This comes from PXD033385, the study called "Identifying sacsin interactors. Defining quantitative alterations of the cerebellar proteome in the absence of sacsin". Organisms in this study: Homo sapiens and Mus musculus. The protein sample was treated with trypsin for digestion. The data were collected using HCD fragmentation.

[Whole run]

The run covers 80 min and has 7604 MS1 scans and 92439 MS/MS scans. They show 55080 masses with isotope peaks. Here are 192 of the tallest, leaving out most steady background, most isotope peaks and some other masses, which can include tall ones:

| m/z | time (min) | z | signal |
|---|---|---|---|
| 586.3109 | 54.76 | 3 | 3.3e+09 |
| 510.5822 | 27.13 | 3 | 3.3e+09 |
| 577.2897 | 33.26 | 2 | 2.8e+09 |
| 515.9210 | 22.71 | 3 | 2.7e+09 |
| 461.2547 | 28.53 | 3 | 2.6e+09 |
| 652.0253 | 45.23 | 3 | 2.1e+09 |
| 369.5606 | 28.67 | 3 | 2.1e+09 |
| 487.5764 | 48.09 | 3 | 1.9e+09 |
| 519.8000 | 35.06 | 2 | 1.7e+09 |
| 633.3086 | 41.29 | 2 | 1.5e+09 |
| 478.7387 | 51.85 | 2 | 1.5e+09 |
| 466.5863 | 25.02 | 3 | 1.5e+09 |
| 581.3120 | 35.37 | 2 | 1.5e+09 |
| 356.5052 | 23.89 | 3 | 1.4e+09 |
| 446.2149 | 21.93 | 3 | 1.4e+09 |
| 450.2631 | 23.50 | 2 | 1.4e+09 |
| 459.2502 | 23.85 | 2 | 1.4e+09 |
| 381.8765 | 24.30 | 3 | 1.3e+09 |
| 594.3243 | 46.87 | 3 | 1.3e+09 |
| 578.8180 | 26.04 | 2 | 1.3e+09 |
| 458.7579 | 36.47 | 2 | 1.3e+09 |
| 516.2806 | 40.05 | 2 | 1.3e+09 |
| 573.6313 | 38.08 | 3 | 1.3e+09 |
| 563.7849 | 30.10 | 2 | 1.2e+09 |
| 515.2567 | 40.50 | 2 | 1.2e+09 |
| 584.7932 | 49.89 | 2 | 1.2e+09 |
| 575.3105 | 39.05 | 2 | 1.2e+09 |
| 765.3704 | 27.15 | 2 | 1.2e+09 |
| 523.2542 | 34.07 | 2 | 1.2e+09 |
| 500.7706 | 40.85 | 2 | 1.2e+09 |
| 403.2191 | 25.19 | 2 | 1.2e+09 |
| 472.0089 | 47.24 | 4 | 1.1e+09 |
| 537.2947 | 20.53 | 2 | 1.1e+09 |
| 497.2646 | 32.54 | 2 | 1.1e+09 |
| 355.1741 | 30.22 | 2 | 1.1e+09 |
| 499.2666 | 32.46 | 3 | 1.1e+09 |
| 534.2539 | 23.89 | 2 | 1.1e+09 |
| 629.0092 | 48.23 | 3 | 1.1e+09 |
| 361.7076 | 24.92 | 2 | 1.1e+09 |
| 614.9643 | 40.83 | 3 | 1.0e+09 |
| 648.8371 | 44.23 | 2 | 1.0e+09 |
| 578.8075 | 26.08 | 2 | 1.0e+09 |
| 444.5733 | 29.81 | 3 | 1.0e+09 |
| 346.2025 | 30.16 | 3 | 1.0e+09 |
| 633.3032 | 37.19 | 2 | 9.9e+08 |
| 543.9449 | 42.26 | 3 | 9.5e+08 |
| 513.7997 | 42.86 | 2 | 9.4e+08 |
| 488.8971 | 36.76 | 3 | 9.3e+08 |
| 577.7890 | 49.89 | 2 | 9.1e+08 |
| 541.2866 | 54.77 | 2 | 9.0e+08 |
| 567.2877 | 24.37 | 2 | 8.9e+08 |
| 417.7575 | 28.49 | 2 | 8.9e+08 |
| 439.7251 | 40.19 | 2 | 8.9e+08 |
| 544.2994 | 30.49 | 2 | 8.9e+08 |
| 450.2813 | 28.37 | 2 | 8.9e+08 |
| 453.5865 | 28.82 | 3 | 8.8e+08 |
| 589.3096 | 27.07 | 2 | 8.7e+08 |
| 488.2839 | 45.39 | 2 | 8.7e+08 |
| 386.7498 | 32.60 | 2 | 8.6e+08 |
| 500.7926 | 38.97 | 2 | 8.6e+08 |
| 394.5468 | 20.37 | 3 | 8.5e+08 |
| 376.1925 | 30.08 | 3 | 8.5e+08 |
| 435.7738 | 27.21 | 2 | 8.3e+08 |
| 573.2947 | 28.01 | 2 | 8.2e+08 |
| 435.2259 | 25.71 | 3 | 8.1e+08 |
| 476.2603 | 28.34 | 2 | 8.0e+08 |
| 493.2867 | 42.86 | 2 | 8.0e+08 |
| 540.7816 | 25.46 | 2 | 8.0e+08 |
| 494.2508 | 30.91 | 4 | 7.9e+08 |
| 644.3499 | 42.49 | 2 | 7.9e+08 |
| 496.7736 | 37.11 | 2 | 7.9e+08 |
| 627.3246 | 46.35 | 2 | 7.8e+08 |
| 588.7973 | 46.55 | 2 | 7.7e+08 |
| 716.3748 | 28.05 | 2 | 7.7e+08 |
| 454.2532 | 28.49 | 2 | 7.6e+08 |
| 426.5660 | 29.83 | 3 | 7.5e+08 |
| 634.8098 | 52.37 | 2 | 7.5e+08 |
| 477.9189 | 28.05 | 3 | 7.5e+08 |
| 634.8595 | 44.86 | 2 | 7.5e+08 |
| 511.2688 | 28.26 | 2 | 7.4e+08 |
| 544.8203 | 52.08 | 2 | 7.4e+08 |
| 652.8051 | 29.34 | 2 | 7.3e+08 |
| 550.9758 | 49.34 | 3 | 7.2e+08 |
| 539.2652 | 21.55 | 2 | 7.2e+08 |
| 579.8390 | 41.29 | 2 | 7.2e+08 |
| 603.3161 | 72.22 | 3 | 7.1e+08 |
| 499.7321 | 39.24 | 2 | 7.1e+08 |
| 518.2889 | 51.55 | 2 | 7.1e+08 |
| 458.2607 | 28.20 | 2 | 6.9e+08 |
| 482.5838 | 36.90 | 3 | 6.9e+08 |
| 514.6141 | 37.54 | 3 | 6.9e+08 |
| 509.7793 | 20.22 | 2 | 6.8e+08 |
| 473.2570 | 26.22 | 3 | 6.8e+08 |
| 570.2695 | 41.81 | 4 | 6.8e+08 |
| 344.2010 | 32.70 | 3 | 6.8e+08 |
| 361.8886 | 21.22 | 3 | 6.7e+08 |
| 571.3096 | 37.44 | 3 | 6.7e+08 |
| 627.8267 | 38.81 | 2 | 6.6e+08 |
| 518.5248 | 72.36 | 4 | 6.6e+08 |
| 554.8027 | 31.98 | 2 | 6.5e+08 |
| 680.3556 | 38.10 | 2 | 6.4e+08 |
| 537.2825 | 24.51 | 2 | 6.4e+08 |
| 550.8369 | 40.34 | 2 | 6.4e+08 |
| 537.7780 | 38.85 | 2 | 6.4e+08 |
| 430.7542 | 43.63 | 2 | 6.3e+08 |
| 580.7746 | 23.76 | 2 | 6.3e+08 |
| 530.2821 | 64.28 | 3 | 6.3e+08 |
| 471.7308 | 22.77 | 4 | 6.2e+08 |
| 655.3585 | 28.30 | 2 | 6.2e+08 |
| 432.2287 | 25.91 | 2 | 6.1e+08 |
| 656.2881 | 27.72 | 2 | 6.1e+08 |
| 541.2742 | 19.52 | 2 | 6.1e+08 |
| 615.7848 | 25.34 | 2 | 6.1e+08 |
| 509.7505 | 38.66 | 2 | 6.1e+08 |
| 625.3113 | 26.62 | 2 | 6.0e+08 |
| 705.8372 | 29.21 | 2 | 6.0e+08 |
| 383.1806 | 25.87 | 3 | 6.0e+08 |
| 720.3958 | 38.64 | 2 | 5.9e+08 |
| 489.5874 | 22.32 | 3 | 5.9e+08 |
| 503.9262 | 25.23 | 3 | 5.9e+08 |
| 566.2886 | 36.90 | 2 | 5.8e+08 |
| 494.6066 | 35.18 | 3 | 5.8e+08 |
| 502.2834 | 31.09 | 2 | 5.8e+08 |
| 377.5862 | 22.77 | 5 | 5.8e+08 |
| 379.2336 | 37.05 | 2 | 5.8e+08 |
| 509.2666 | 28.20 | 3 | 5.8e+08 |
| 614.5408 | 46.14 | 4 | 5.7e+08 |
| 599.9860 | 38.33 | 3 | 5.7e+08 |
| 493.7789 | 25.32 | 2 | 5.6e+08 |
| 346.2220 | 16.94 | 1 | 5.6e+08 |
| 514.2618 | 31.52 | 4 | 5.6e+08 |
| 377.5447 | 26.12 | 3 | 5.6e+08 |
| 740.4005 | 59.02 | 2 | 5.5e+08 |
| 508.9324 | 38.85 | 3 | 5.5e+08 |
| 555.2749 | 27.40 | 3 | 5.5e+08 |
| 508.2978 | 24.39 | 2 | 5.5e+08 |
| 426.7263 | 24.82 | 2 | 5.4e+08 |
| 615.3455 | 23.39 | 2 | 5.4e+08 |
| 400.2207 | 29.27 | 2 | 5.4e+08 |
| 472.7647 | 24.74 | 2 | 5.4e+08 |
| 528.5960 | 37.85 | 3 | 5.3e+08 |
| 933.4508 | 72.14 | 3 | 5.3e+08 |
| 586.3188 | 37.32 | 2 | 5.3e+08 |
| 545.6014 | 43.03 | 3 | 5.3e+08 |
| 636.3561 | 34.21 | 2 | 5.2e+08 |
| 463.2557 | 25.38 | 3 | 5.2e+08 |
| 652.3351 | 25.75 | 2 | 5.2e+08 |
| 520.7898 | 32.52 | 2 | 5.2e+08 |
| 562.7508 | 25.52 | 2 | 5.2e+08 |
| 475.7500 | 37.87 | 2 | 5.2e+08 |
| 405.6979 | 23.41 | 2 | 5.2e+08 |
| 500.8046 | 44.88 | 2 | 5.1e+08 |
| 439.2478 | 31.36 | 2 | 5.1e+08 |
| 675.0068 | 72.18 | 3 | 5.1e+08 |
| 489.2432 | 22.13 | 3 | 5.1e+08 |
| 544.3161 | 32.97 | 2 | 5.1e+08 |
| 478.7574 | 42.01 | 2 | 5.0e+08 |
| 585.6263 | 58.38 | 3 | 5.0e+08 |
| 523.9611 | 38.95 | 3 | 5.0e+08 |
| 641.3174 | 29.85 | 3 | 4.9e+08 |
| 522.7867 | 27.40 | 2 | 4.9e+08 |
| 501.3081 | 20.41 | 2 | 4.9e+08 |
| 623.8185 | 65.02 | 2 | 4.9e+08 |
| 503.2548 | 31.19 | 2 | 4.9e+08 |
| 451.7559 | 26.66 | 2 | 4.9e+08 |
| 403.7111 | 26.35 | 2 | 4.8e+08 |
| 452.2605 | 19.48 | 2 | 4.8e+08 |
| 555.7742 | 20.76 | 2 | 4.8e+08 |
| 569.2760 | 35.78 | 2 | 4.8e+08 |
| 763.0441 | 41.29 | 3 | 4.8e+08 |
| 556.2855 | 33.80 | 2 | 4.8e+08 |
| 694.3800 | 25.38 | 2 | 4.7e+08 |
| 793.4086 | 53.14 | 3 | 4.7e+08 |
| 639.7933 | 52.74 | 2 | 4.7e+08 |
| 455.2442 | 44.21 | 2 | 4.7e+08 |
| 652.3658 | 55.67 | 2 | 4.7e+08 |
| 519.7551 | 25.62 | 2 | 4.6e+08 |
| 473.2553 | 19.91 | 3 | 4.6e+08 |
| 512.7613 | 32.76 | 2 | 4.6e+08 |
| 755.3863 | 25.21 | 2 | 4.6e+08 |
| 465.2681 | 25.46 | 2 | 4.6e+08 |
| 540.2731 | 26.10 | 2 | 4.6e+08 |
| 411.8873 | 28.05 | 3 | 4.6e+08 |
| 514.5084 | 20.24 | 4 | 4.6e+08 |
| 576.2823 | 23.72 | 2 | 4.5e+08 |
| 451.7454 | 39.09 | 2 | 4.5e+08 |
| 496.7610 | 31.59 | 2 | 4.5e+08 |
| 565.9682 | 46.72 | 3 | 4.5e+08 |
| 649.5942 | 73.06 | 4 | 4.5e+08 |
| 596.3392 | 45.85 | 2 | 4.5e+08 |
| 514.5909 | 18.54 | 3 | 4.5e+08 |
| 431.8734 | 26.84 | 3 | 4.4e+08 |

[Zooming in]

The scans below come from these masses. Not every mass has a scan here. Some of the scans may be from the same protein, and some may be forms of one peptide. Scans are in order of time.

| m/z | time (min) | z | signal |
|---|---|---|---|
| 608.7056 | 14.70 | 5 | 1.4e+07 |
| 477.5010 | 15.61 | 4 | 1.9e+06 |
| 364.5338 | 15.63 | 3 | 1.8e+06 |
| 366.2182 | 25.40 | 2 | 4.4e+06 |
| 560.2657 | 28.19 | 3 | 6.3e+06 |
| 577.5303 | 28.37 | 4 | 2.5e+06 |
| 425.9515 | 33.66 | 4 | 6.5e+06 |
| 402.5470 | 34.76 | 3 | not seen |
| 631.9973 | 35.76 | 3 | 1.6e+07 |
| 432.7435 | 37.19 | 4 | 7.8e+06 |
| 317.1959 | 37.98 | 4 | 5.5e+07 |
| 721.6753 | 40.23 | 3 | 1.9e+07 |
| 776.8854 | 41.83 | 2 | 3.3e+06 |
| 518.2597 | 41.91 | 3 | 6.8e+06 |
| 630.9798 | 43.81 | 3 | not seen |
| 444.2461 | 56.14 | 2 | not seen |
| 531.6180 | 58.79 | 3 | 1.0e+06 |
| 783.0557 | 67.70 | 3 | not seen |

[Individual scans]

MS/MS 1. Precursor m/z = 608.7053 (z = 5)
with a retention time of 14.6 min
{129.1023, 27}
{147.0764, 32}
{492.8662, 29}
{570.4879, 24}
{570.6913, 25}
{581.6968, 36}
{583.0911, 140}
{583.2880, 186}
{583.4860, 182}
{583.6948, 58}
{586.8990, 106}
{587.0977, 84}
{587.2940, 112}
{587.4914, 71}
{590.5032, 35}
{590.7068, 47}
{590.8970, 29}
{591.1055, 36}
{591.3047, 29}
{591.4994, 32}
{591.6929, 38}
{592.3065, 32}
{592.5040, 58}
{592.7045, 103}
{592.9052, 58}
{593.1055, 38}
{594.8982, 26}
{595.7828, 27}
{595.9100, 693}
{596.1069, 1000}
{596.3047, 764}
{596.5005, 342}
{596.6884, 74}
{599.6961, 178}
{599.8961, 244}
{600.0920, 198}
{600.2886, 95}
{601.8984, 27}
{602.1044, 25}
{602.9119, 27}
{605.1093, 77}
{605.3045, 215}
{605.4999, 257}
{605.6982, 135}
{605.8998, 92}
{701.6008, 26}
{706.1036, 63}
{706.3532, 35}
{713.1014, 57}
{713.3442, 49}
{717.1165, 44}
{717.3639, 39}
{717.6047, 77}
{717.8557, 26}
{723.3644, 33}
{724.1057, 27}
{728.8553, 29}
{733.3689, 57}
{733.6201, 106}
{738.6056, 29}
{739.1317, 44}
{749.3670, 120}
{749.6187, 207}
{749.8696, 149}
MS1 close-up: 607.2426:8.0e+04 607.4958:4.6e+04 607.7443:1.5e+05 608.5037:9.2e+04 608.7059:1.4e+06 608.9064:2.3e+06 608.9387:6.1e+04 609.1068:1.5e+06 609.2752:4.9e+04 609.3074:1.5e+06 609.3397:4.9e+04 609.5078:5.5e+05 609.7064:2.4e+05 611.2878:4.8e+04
Rank 1: no reliable match

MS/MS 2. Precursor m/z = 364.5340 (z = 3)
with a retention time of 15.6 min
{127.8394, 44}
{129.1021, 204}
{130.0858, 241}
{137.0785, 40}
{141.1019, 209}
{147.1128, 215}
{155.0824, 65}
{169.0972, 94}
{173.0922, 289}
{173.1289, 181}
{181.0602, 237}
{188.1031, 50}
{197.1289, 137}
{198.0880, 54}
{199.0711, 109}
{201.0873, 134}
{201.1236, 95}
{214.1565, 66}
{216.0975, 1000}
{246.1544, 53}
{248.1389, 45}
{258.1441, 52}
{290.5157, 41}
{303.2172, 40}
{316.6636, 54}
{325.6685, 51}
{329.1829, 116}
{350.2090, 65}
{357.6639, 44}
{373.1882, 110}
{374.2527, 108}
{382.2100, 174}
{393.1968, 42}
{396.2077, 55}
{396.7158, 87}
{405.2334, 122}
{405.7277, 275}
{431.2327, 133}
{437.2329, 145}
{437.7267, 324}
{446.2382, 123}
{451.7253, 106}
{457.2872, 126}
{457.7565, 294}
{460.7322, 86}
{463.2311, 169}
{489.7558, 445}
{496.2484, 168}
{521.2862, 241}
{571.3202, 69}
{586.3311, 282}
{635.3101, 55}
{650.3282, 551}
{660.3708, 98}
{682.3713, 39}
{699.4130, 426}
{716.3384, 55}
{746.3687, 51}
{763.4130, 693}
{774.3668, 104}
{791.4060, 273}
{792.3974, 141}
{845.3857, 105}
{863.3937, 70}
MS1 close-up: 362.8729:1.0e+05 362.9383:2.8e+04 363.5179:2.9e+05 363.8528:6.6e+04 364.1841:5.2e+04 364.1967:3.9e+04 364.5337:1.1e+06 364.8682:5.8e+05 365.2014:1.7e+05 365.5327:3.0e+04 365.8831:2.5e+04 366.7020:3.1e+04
Rank 1: ISQLEM[Oxidation]ARK (prob. 99%)
Source protein: Moesin (Msn, P26041)
Interpreted peaks:
y6	763.4130
y5	650.3282
y8²⁺	489.7558
y6-CH4SO	699.4130
y7-NH3²⁺	437.7267
y8-CH4SO²⁺	457.7565
y5-CH4SO	586.3311
y1-NH3	130.0858
y4	521.2862
y1	147.1128
y1-H2O	129.1021
a2	173.1289
y6²⁺	382.2100
y7-H2O²⁺	437.2329
y4-CH4SO	457.2872
y7²⁺	446.2382
b3	329.1829
y3	374.2527
b2	201.1236
y6-CH4SO²⁺	350.2090
y5-H2O²⁺	316.6636
y5²⁺	325.6685
y2	303.2172

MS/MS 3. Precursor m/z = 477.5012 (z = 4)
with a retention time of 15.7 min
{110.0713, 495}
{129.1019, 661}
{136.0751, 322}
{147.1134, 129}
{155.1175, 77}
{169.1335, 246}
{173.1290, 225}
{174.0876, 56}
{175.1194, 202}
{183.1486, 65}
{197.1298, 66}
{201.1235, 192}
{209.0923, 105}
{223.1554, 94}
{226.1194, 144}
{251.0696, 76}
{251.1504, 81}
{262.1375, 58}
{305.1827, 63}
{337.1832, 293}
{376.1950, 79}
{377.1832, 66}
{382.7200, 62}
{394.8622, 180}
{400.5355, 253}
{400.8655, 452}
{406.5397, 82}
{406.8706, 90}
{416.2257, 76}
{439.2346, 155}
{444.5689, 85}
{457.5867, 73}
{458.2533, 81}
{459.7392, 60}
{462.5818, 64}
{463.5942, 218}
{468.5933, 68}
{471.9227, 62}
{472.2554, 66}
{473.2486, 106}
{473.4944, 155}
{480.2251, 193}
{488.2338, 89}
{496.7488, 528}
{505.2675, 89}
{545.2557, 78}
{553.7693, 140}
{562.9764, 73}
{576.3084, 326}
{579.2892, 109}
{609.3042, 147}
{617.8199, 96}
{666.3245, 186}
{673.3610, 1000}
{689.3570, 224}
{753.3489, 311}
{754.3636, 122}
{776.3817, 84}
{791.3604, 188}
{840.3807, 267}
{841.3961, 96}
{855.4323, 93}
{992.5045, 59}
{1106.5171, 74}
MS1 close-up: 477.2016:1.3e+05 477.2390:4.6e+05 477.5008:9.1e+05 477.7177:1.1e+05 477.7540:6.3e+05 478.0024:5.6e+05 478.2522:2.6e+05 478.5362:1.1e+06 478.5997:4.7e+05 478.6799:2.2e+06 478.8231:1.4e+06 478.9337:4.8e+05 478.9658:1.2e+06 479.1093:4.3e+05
Rank 1: HIRLENNDNKPVTNSR (prob. 99%)
Source protein: YTH domain-containing family protein 1 (Ythdf1, P59326) (or a close relative)
Interpreted peaks:
y6	673.3610
b8²⁺	496.7488
imm(H)	110.0713
y5	576.3084
y6²⁺	337.1832
y1	175.1194
b7²⁺	439.2346
b10-NH3²⁺	609.3042
b9²⁺	553.7693
precursor-NH3⁴⁺	473.2486
b10²⁺	617.8199
a2	223.1554
b8-NH3²⁺	488.2338
b11³⁺	444.5689
b2	251.1504
y8²⁺	458.2533
y3	376.1950
b9-NH3²⁺	545.2557
b9	1106.5171
b8	992.5045

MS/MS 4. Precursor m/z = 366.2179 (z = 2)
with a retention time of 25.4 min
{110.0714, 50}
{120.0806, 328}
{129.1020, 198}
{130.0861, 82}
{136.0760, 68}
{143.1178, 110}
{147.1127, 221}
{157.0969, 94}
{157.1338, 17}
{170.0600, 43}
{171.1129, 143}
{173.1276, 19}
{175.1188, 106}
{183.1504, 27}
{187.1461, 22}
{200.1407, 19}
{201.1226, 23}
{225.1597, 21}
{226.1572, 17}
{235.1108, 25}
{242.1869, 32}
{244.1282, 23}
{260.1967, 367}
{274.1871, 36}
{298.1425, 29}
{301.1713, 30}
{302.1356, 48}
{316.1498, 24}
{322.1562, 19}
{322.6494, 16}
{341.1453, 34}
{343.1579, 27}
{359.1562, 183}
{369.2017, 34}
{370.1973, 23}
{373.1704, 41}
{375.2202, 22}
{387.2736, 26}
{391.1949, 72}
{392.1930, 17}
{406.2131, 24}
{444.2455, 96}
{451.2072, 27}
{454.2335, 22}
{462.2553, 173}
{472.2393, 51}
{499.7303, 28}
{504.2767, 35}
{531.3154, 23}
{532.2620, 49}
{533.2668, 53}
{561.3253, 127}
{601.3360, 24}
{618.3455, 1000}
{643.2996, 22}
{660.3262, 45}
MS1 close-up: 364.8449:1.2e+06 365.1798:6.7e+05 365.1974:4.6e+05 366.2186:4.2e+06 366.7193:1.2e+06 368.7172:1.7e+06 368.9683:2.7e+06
Rank 1: IGVSDIK (prob. 99%)
Source protein: Calcium/calmodulin-dependent protein kinase kinase 1 (Camkk1, Q8VBY2)
Interpreted peaks:
y6	618.3455
y2	260.1967
y1	147.1127
y1-H2O	129.1020
int. GVSD	359.1562
y4	462.2553
b2	171.1129
y5	561.3253
a2	143.1178
y4-H2O	444.2455
int. GV	157.0969
y1-NH3	130.0861
b5	472.2393
int. VSD	302.1356
a3	242.1869
int. SDI	316.1498
int. GVS	244.1282
y3	375.2202
b5-H2O	454.2335

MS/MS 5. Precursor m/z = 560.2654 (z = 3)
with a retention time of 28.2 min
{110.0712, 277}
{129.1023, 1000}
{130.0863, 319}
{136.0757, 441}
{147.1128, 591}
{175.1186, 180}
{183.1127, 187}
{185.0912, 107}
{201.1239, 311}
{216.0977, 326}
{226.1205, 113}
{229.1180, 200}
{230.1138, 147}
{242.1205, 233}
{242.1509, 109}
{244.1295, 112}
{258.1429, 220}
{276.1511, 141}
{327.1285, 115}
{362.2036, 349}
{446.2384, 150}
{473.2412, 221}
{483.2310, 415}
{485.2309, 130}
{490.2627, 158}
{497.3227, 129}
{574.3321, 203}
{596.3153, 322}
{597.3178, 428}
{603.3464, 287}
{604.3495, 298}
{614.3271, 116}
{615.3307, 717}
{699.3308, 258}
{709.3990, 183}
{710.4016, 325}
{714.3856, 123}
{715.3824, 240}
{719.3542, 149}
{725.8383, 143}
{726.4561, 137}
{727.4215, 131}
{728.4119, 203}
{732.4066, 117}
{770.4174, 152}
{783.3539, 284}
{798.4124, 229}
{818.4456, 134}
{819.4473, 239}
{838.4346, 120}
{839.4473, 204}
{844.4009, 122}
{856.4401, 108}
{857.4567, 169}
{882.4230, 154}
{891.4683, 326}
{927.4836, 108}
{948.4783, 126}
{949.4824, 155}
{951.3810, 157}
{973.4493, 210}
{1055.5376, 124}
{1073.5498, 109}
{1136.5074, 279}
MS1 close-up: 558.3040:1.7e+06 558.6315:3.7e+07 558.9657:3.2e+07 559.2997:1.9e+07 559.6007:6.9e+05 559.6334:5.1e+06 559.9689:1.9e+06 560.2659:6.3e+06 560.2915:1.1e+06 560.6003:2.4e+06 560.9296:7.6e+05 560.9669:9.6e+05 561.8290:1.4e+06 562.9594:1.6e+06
Rank 1: LDADKYENDPELEK (prob. 99%)
Source protein: Acireductone dioxygenase (Adi1, Q99JT9)
Interpreted peaks:
y1-H2O	129.1023
y5	615.3307
y1	147.1128
imm(Y)	136.0757
y5-H2O	597.3178
y1-NH3	130.0863
a2	201.1239
y13²⁺	783.3539
y9	1136.5074
y2-H2O	258.1429
y8	973.4493
b2	229.1180
y12²⁺	725.8383
y2	276.1511
y7	844.4009
int. NDP	327.1285

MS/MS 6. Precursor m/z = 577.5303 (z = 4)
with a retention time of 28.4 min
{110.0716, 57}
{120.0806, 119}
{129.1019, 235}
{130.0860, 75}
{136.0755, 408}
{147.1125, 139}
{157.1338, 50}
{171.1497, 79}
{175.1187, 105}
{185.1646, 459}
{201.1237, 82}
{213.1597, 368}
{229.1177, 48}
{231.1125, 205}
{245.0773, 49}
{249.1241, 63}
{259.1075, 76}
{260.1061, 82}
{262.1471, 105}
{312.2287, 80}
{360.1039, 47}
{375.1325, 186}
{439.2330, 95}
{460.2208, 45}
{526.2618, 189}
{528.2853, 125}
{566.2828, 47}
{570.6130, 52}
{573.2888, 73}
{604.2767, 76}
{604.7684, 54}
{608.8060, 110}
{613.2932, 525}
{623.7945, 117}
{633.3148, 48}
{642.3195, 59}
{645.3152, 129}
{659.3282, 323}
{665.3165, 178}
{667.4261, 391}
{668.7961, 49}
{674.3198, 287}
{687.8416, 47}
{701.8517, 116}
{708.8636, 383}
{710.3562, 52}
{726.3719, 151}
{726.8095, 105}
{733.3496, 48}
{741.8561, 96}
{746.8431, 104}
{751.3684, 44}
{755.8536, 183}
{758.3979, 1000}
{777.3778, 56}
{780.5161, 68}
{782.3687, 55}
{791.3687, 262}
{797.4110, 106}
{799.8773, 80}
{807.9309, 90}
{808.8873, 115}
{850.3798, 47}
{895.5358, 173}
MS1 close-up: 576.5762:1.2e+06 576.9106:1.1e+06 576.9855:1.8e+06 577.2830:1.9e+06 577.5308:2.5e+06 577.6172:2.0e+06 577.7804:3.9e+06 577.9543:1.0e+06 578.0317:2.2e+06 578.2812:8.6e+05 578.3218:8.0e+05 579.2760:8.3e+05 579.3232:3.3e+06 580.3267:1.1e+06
Rank 1: KM[Oxidation]NISRQEQDTYALSSYTR (prob. 99%)
Source protein: Acetyl-CoA acetyltransferase, mitochondrial (Acat1, Q8QZT1)
Interpreted peaks:
y5	613.2932
imm(Y)	136.0755
b11²⁺	674.3198
b13²⁺	791.3687
y4	526.2618
b12²⁺	755.8536
b11-H2O²⁺	665.3165
y6	726.3719
b10²⁺	623.7945
y7	797.4110
y1	175.1187
b12-H2O²⁺	746.8431
y3	439.2330
b2-NH3	259.1075
b13-H2O²⁺	782.3687
b9²⁺	566.2828

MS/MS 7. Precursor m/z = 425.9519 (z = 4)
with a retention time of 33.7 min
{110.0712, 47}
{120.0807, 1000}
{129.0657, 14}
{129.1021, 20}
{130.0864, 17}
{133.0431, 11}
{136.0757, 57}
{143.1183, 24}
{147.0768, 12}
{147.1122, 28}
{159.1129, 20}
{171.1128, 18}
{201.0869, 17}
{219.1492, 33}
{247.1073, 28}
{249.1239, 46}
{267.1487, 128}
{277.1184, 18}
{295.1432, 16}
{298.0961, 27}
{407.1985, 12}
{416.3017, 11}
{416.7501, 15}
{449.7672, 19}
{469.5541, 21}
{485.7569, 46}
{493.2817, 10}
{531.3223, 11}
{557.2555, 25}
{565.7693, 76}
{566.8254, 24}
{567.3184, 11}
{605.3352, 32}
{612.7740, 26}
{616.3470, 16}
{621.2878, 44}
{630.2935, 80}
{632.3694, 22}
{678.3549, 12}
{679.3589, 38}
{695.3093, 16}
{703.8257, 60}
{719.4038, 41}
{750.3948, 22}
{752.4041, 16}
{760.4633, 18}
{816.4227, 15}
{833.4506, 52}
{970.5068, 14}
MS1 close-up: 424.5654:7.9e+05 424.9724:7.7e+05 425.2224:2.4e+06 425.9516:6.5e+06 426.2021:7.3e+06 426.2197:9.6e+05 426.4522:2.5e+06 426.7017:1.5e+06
Rank 1: FFFEC[Carbamidomethyl]HNSTDRIK (prob. 99%)
Source protein: Protein unc-13 homolog C (Unc13c, Q8K0T7)
Interpreted peaks:
imm(F)	120.0807
a2	267.1487
y10²⁺	630.2935
y9²⁺	565.7693
y11²⁺	703.8257
y7	833.4506
imm(H)	110.0712
y8²⁺	485.7569
int. FE-CO	249.1239
y10-H2O²⁺	621.2878
y6	719.4038
y1	147.1122
int. C[Carbamidomethyl]H	298.0961
y9-NH3²⁺	557.2555
y5	632.3694
y11³⁺	469.5541
y1-H2O	129.1021
int. FE	277.1184
y1-NH3	130.0864
y11-NH3²⁺	695.3093
b2	295.1432
y7-NH3	816.4227
y8	970.5068
y3	416.3017
imm(C(cam))	133.0431
y4	531.3223

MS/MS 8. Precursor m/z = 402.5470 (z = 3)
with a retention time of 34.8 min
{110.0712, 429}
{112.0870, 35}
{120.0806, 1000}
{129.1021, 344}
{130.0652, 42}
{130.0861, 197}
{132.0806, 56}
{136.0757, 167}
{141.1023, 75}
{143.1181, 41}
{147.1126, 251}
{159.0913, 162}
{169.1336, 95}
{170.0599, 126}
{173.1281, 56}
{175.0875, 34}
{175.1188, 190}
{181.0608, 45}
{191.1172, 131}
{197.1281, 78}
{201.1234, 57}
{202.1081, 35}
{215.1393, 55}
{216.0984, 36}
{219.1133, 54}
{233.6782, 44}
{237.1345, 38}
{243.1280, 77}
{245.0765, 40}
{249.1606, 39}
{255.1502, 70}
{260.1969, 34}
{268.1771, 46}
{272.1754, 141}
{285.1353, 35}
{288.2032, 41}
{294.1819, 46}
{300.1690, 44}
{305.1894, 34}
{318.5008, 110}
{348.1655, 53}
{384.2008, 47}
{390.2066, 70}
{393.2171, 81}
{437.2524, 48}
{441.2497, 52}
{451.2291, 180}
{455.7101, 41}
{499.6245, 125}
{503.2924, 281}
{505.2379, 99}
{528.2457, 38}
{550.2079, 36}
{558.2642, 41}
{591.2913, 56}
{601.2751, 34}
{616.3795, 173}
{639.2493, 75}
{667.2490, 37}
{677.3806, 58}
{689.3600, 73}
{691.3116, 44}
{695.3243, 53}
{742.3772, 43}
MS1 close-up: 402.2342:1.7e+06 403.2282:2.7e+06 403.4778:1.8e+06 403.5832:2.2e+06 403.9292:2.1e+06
Rank 1: not identified

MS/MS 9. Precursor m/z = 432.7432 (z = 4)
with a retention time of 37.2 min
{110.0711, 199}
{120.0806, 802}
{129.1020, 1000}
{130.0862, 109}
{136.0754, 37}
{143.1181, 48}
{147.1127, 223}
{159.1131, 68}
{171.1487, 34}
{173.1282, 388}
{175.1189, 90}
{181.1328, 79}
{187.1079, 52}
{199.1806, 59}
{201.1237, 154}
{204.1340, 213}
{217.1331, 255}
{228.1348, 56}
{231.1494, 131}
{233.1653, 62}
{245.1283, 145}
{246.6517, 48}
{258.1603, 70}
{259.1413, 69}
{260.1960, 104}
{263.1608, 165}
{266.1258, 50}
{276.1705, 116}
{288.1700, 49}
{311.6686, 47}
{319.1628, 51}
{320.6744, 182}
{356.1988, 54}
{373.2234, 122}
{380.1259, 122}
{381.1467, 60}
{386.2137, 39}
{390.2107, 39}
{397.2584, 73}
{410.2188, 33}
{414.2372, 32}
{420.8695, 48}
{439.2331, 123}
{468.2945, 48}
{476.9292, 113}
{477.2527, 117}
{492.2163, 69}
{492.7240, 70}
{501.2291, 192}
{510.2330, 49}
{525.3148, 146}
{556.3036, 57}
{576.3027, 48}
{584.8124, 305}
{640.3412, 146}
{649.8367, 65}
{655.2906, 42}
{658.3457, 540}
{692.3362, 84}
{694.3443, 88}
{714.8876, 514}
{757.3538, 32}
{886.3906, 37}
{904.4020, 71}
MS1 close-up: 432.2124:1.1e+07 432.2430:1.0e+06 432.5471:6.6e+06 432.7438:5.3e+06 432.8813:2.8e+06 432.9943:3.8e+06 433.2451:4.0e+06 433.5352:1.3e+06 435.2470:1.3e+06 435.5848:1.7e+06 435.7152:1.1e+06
Rank 1: VSILFGHENRVSTLR (prob. 90%)
Source protein: Guanine nucleotide-binding protein subunit beta-5 (Gnb5, P62881)
Interpreted peaks:
imm(F)	120.0806
y11²⁺	658.3457
y12²⁺	714.8876
y10²⁺	584.8124
imm(H)	110.0711
y11³⁺	439.2331
y12³⁺	476.9292
y1	175.1189
a2	159.1131
y11-NH3²⁺	649.8367
y9²⁺	556.3036
b2	187.1079
y10-NH3²⁺	576.3027
y10³⁺	390.2107

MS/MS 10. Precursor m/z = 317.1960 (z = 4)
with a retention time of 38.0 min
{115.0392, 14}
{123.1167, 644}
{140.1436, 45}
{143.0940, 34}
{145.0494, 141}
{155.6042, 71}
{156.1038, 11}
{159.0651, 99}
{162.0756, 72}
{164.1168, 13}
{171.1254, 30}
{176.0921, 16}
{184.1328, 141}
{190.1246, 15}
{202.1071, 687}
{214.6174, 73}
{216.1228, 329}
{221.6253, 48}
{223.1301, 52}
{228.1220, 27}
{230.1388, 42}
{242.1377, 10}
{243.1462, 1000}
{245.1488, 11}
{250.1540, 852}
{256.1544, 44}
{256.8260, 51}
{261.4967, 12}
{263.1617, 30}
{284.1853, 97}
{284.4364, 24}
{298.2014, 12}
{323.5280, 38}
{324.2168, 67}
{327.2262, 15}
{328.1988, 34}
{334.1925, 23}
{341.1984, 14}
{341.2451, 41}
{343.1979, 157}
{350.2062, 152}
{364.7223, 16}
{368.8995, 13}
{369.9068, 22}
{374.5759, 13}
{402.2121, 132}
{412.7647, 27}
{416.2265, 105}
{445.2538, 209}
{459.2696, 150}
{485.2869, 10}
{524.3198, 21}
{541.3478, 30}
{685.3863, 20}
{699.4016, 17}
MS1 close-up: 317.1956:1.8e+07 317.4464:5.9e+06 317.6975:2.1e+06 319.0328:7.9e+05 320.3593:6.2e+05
Rank 1: no confident match

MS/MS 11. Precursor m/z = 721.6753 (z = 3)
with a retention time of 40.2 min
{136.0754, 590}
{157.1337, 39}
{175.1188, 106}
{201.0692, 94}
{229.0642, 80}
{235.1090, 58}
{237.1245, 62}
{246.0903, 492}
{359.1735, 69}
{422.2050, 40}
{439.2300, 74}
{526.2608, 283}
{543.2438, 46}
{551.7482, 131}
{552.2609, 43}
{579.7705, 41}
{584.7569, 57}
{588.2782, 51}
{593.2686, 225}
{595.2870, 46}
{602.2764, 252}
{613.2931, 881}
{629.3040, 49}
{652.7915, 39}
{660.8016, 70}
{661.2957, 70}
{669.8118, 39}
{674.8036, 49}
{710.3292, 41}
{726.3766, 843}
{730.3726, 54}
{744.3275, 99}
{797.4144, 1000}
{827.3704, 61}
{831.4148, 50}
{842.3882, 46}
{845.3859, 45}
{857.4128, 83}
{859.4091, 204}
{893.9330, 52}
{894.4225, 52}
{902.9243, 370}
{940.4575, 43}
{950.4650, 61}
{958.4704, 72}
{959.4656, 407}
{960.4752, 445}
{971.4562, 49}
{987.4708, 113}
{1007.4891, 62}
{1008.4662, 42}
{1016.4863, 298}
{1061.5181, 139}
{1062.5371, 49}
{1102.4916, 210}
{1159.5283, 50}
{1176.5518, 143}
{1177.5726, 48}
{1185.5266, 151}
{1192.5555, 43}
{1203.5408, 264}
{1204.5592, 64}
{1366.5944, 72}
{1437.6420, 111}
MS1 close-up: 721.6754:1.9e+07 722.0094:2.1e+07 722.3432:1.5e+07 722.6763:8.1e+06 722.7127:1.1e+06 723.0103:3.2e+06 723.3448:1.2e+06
Against scan 6, the neutral mass is about 144.09 Da lighter. Shared peaks include that scan's y1, y3, y4, y5, y6 and y7. Shifted by that mass, divided by the ion's charge: scan 6's b10²⁺ to 551.7482 (b9²⁺ here), b11²⁺ to 602.2764 (b10²⁺ here).
Rank 1: MNISRQEQDTYALSSYTR (prob. 99%)
Source protein: Acetyl-CoA acetyltransferase, mitochondrial (Acat1, Q8QZT1)
Interpreted peaks:
y7	797.4144
y5	613.2931
y6	726.3766
imm(Y)	136.0754
b2	246.0903
y8	960.4752
y16²⁺	959.4656
y15²⁺	902.9243
y17²⁺	1016.4863
y4	526.2608
b10	1203.5408
b10²⁺	602.2764
b10-H2O²⁺	593.2686
b9	1102.4916
b7	859.4091
b10-H2O	1185.5266
y10	1176.5518
y9	1061.5181
b9²⁺	551.7482
b8	987.4708
b12	1437.6420
y1	175.1188
b2-NH3	229.0642
y3	439.2300
b11	1366.5944
b3	359.1735
y17-H2O²⁺	1007.4891
y16-H2O²⁺	950.4650
int. YA	235.1090
b6	730.3726
y10-NH3	1159.5283
a7	831.4148
b11-H2O²⁺	674.8036
y5-H2O	595.2870
b7-NH3	842.3882
y10-H2O²⁺	579.7705
y3-NH3	422.2050

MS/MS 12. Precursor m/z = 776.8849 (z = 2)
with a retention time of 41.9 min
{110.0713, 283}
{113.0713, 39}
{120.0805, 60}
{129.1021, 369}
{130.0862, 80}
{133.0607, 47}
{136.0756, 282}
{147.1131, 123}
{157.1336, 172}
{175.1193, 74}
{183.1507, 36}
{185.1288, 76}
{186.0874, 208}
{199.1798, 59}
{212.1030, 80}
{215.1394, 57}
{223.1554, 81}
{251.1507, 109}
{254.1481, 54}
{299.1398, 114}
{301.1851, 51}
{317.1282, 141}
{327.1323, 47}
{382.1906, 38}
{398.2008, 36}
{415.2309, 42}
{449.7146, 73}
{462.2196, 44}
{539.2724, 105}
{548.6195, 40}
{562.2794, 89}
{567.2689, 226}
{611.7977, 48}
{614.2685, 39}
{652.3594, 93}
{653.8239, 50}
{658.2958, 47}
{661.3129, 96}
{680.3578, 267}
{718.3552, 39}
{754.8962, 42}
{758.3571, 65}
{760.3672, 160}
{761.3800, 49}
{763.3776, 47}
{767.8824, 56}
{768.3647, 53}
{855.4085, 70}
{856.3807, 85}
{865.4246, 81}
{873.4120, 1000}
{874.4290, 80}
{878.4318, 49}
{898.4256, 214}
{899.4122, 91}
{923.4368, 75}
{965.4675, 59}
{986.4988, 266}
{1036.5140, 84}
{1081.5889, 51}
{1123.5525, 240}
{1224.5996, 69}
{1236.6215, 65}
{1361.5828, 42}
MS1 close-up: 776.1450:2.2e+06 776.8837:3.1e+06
Rank 1: GQMLHIPTMENGPK (prob. 99%)
Source protein: Branched-chain-amino-acid aminotransferase, cytosolic (Bcat1, P24288)
Interpreted peaks:
y8	873.4120
y1-H2O	129.1021
imm(H)	110.0713
b6	680.3578
y9	986.4988
y10	1123.5525
b5	567.2689
b2	186.0874
b7-NH3	760.3672
b3	317.1282
y1	147.1131
int. LH	251.1507
a5	539.2724
a6	652.3594
y10²⁺	562.2794
y8-NH3	856.3807
int. LH-CO	223.1554
y1-NH3	130.0862
y8-H2O	855.4085
y7-H2O	758.3571
y11	1236.6215
precursor-H2O²⁺	767.8824
precursor-NH3²⁺	768.3647
y3	301.1851
y6-NH3	658.2958
y4	415.2309
int. MLH	382.1906
y4-NH3	398.2008

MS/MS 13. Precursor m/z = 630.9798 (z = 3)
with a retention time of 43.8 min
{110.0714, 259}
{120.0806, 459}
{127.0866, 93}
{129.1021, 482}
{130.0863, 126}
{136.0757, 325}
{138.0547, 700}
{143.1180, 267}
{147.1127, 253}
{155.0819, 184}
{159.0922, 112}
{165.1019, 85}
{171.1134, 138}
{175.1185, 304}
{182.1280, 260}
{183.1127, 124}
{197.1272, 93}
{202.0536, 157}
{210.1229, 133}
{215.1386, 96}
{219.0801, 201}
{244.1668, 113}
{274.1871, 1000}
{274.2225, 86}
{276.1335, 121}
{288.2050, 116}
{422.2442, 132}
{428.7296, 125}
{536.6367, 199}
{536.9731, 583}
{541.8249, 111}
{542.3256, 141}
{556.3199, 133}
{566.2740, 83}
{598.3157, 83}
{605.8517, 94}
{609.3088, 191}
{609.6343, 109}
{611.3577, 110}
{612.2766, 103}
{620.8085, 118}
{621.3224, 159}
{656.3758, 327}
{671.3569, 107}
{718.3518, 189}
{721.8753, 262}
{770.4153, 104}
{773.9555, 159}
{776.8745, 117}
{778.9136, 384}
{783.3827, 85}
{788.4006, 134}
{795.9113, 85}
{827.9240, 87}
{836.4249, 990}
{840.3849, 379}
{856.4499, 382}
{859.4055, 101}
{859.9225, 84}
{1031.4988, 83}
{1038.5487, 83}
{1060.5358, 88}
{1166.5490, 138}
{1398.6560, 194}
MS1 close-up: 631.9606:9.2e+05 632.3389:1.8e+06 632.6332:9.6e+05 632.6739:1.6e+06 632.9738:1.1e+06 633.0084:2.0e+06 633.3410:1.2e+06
Rank 1: AM[Oxidation]DNMTVRVPEAVADVR selected as M+1 (prob. 99%)
Source protein: Adrenodoxin, mitochondrial (Fdx1, P46656)
Interpreted peaks:
y2	274.1871
y15²⁺	836.4249
y14²⁺	778.9136
y8	856.4499
y12²⁺	656.3758
y1	175.1185
b2	219.0801
precursor-CH4SO³⁺	609.3088
b2-CH4SO	155.0819
y10²⁺	556.3199
y8²⁺	428.7296
y11²⁺	605.8517
y15-NH3²⁺	827.9240
b10²⁺	566.2740

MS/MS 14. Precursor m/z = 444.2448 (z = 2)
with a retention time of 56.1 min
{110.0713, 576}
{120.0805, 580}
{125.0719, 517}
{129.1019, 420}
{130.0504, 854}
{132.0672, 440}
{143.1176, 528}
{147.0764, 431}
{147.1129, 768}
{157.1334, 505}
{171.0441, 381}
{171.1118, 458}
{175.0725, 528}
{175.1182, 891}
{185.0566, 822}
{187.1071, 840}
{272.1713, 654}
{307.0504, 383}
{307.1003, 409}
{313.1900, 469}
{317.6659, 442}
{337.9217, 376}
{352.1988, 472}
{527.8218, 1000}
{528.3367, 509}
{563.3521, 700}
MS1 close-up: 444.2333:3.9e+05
Rank 1: unidentified

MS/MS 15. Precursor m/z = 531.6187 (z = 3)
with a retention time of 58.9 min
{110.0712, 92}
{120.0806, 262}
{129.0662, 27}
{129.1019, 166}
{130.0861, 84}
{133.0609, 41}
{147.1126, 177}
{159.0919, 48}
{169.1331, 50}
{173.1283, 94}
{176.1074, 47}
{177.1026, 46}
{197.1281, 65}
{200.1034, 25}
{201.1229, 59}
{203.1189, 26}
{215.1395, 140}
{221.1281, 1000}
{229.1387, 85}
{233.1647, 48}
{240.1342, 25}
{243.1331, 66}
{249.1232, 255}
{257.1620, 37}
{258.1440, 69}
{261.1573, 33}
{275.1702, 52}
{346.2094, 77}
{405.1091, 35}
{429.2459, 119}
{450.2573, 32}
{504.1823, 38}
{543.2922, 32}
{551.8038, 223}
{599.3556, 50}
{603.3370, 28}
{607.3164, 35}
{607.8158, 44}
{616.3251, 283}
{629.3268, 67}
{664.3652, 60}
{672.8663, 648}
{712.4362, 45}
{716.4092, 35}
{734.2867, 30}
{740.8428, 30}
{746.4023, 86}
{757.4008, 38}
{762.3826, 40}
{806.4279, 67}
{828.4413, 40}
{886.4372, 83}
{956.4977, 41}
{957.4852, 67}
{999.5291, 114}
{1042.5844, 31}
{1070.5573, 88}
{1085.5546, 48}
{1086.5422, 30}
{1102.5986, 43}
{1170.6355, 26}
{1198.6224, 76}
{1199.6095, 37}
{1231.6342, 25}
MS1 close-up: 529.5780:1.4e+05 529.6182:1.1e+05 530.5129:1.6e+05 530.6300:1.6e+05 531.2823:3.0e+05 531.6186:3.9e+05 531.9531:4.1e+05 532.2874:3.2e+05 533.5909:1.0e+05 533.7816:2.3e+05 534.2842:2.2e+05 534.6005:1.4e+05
Rank 1: TFLEGFRLPGEAQK (prob. 99%)
Source protein: Brefeldin A-inhibited guanine nucleotide-exchange protein 2 (Arfgef2, A2A5R2)
Interpreted peaks:
a2	221.1281
y12²⁺	672.8663
y11²⁺	616.3251
imm(F)	120.0806
b2	249.1232
y10²⁺	551.8038
y1	147.1126
y1-H2O	129.1019
int. LE-CO	215.1395
y13²⁺	746.4023
y1-NH3	130.0861
y3	346.2094
y2-NH3	258.1440
y6	629.3268
int. LE	243.1331
y2	275.1702
int. FL-CO	233.1647
y11-NH3²⁺	607.8158
y10	1102.5986
y2-H2O	257.1620
y11-H2O²⁺	607.3164
int. FL	261.1573
y10-NH3²⁺	543.2922
int. AQ	200.1034
y11	1231.6342

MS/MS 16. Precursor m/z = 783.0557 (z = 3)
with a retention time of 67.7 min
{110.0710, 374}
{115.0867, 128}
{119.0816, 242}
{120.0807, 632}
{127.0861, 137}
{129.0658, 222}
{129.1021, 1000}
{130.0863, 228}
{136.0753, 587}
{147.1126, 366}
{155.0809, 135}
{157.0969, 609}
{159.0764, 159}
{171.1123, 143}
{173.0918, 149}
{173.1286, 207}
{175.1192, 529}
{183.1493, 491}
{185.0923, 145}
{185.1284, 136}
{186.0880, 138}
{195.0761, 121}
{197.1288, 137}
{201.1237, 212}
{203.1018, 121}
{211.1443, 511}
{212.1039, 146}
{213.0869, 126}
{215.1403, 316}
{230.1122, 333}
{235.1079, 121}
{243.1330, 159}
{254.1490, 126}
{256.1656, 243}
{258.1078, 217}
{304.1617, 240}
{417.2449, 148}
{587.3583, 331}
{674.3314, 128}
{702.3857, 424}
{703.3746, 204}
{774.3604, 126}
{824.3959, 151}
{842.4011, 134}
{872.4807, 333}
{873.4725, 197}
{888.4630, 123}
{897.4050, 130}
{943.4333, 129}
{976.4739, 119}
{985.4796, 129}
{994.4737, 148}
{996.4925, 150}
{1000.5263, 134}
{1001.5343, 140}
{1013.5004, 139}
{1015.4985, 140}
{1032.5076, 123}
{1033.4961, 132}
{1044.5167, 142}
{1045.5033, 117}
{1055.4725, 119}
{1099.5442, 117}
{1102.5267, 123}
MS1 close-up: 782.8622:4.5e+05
Rank 1: unknown

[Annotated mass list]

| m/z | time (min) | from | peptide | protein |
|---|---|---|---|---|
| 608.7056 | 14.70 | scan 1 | unknown | - |
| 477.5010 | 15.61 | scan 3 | HIRLENNDNKPVTNSR | Ythdf1 (or a close relative) |
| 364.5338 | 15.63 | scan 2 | ISQLEM[Oxidation]ARK | Msn |
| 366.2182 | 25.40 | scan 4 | IGVSDIK | Camkk1 |
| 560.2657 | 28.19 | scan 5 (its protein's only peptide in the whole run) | LDADKYENDPELEK | Adi1 (rests on one peptide) |
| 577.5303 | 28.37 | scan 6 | KM[Oxidation]NISRQEQDTYALSSYTR | Acat1 |
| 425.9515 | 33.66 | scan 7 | FFFEC[Carbamidomethyl]HNSTDRIK | Unc13c |
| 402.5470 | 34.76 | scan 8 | unknown | - |
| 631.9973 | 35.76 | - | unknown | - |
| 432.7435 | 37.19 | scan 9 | VSILFGHENRVSTLR | Gnb5 |
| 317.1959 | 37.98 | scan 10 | unknown | - |
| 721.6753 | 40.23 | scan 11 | MNISRQEQDTYALSSYTR | Acat1 |
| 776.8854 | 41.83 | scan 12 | GQMLHIPTMENGPK | Bcat1 |
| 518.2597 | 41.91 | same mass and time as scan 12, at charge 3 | GQMLHIPTMENGPK | Bcat1 |
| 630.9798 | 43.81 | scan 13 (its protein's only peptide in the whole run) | AM[Oxidation]DNMTVRVPEAVADVR selected as M+1 | Fdx1 (rests on one peptide) |
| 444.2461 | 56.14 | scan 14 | unknown | - |
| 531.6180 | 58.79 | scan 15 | TFLEGFRLPGEAQK | Arfgef2 |
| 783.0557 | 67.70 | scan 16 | unknown | - |

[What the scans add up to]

- Scans 6 and 11: 2 peptides of Acetyl-CoA acetyltransferase, mitochondrial (Acat1, Q8QZT1). These scans cover residues 200-218 of its 424 residues.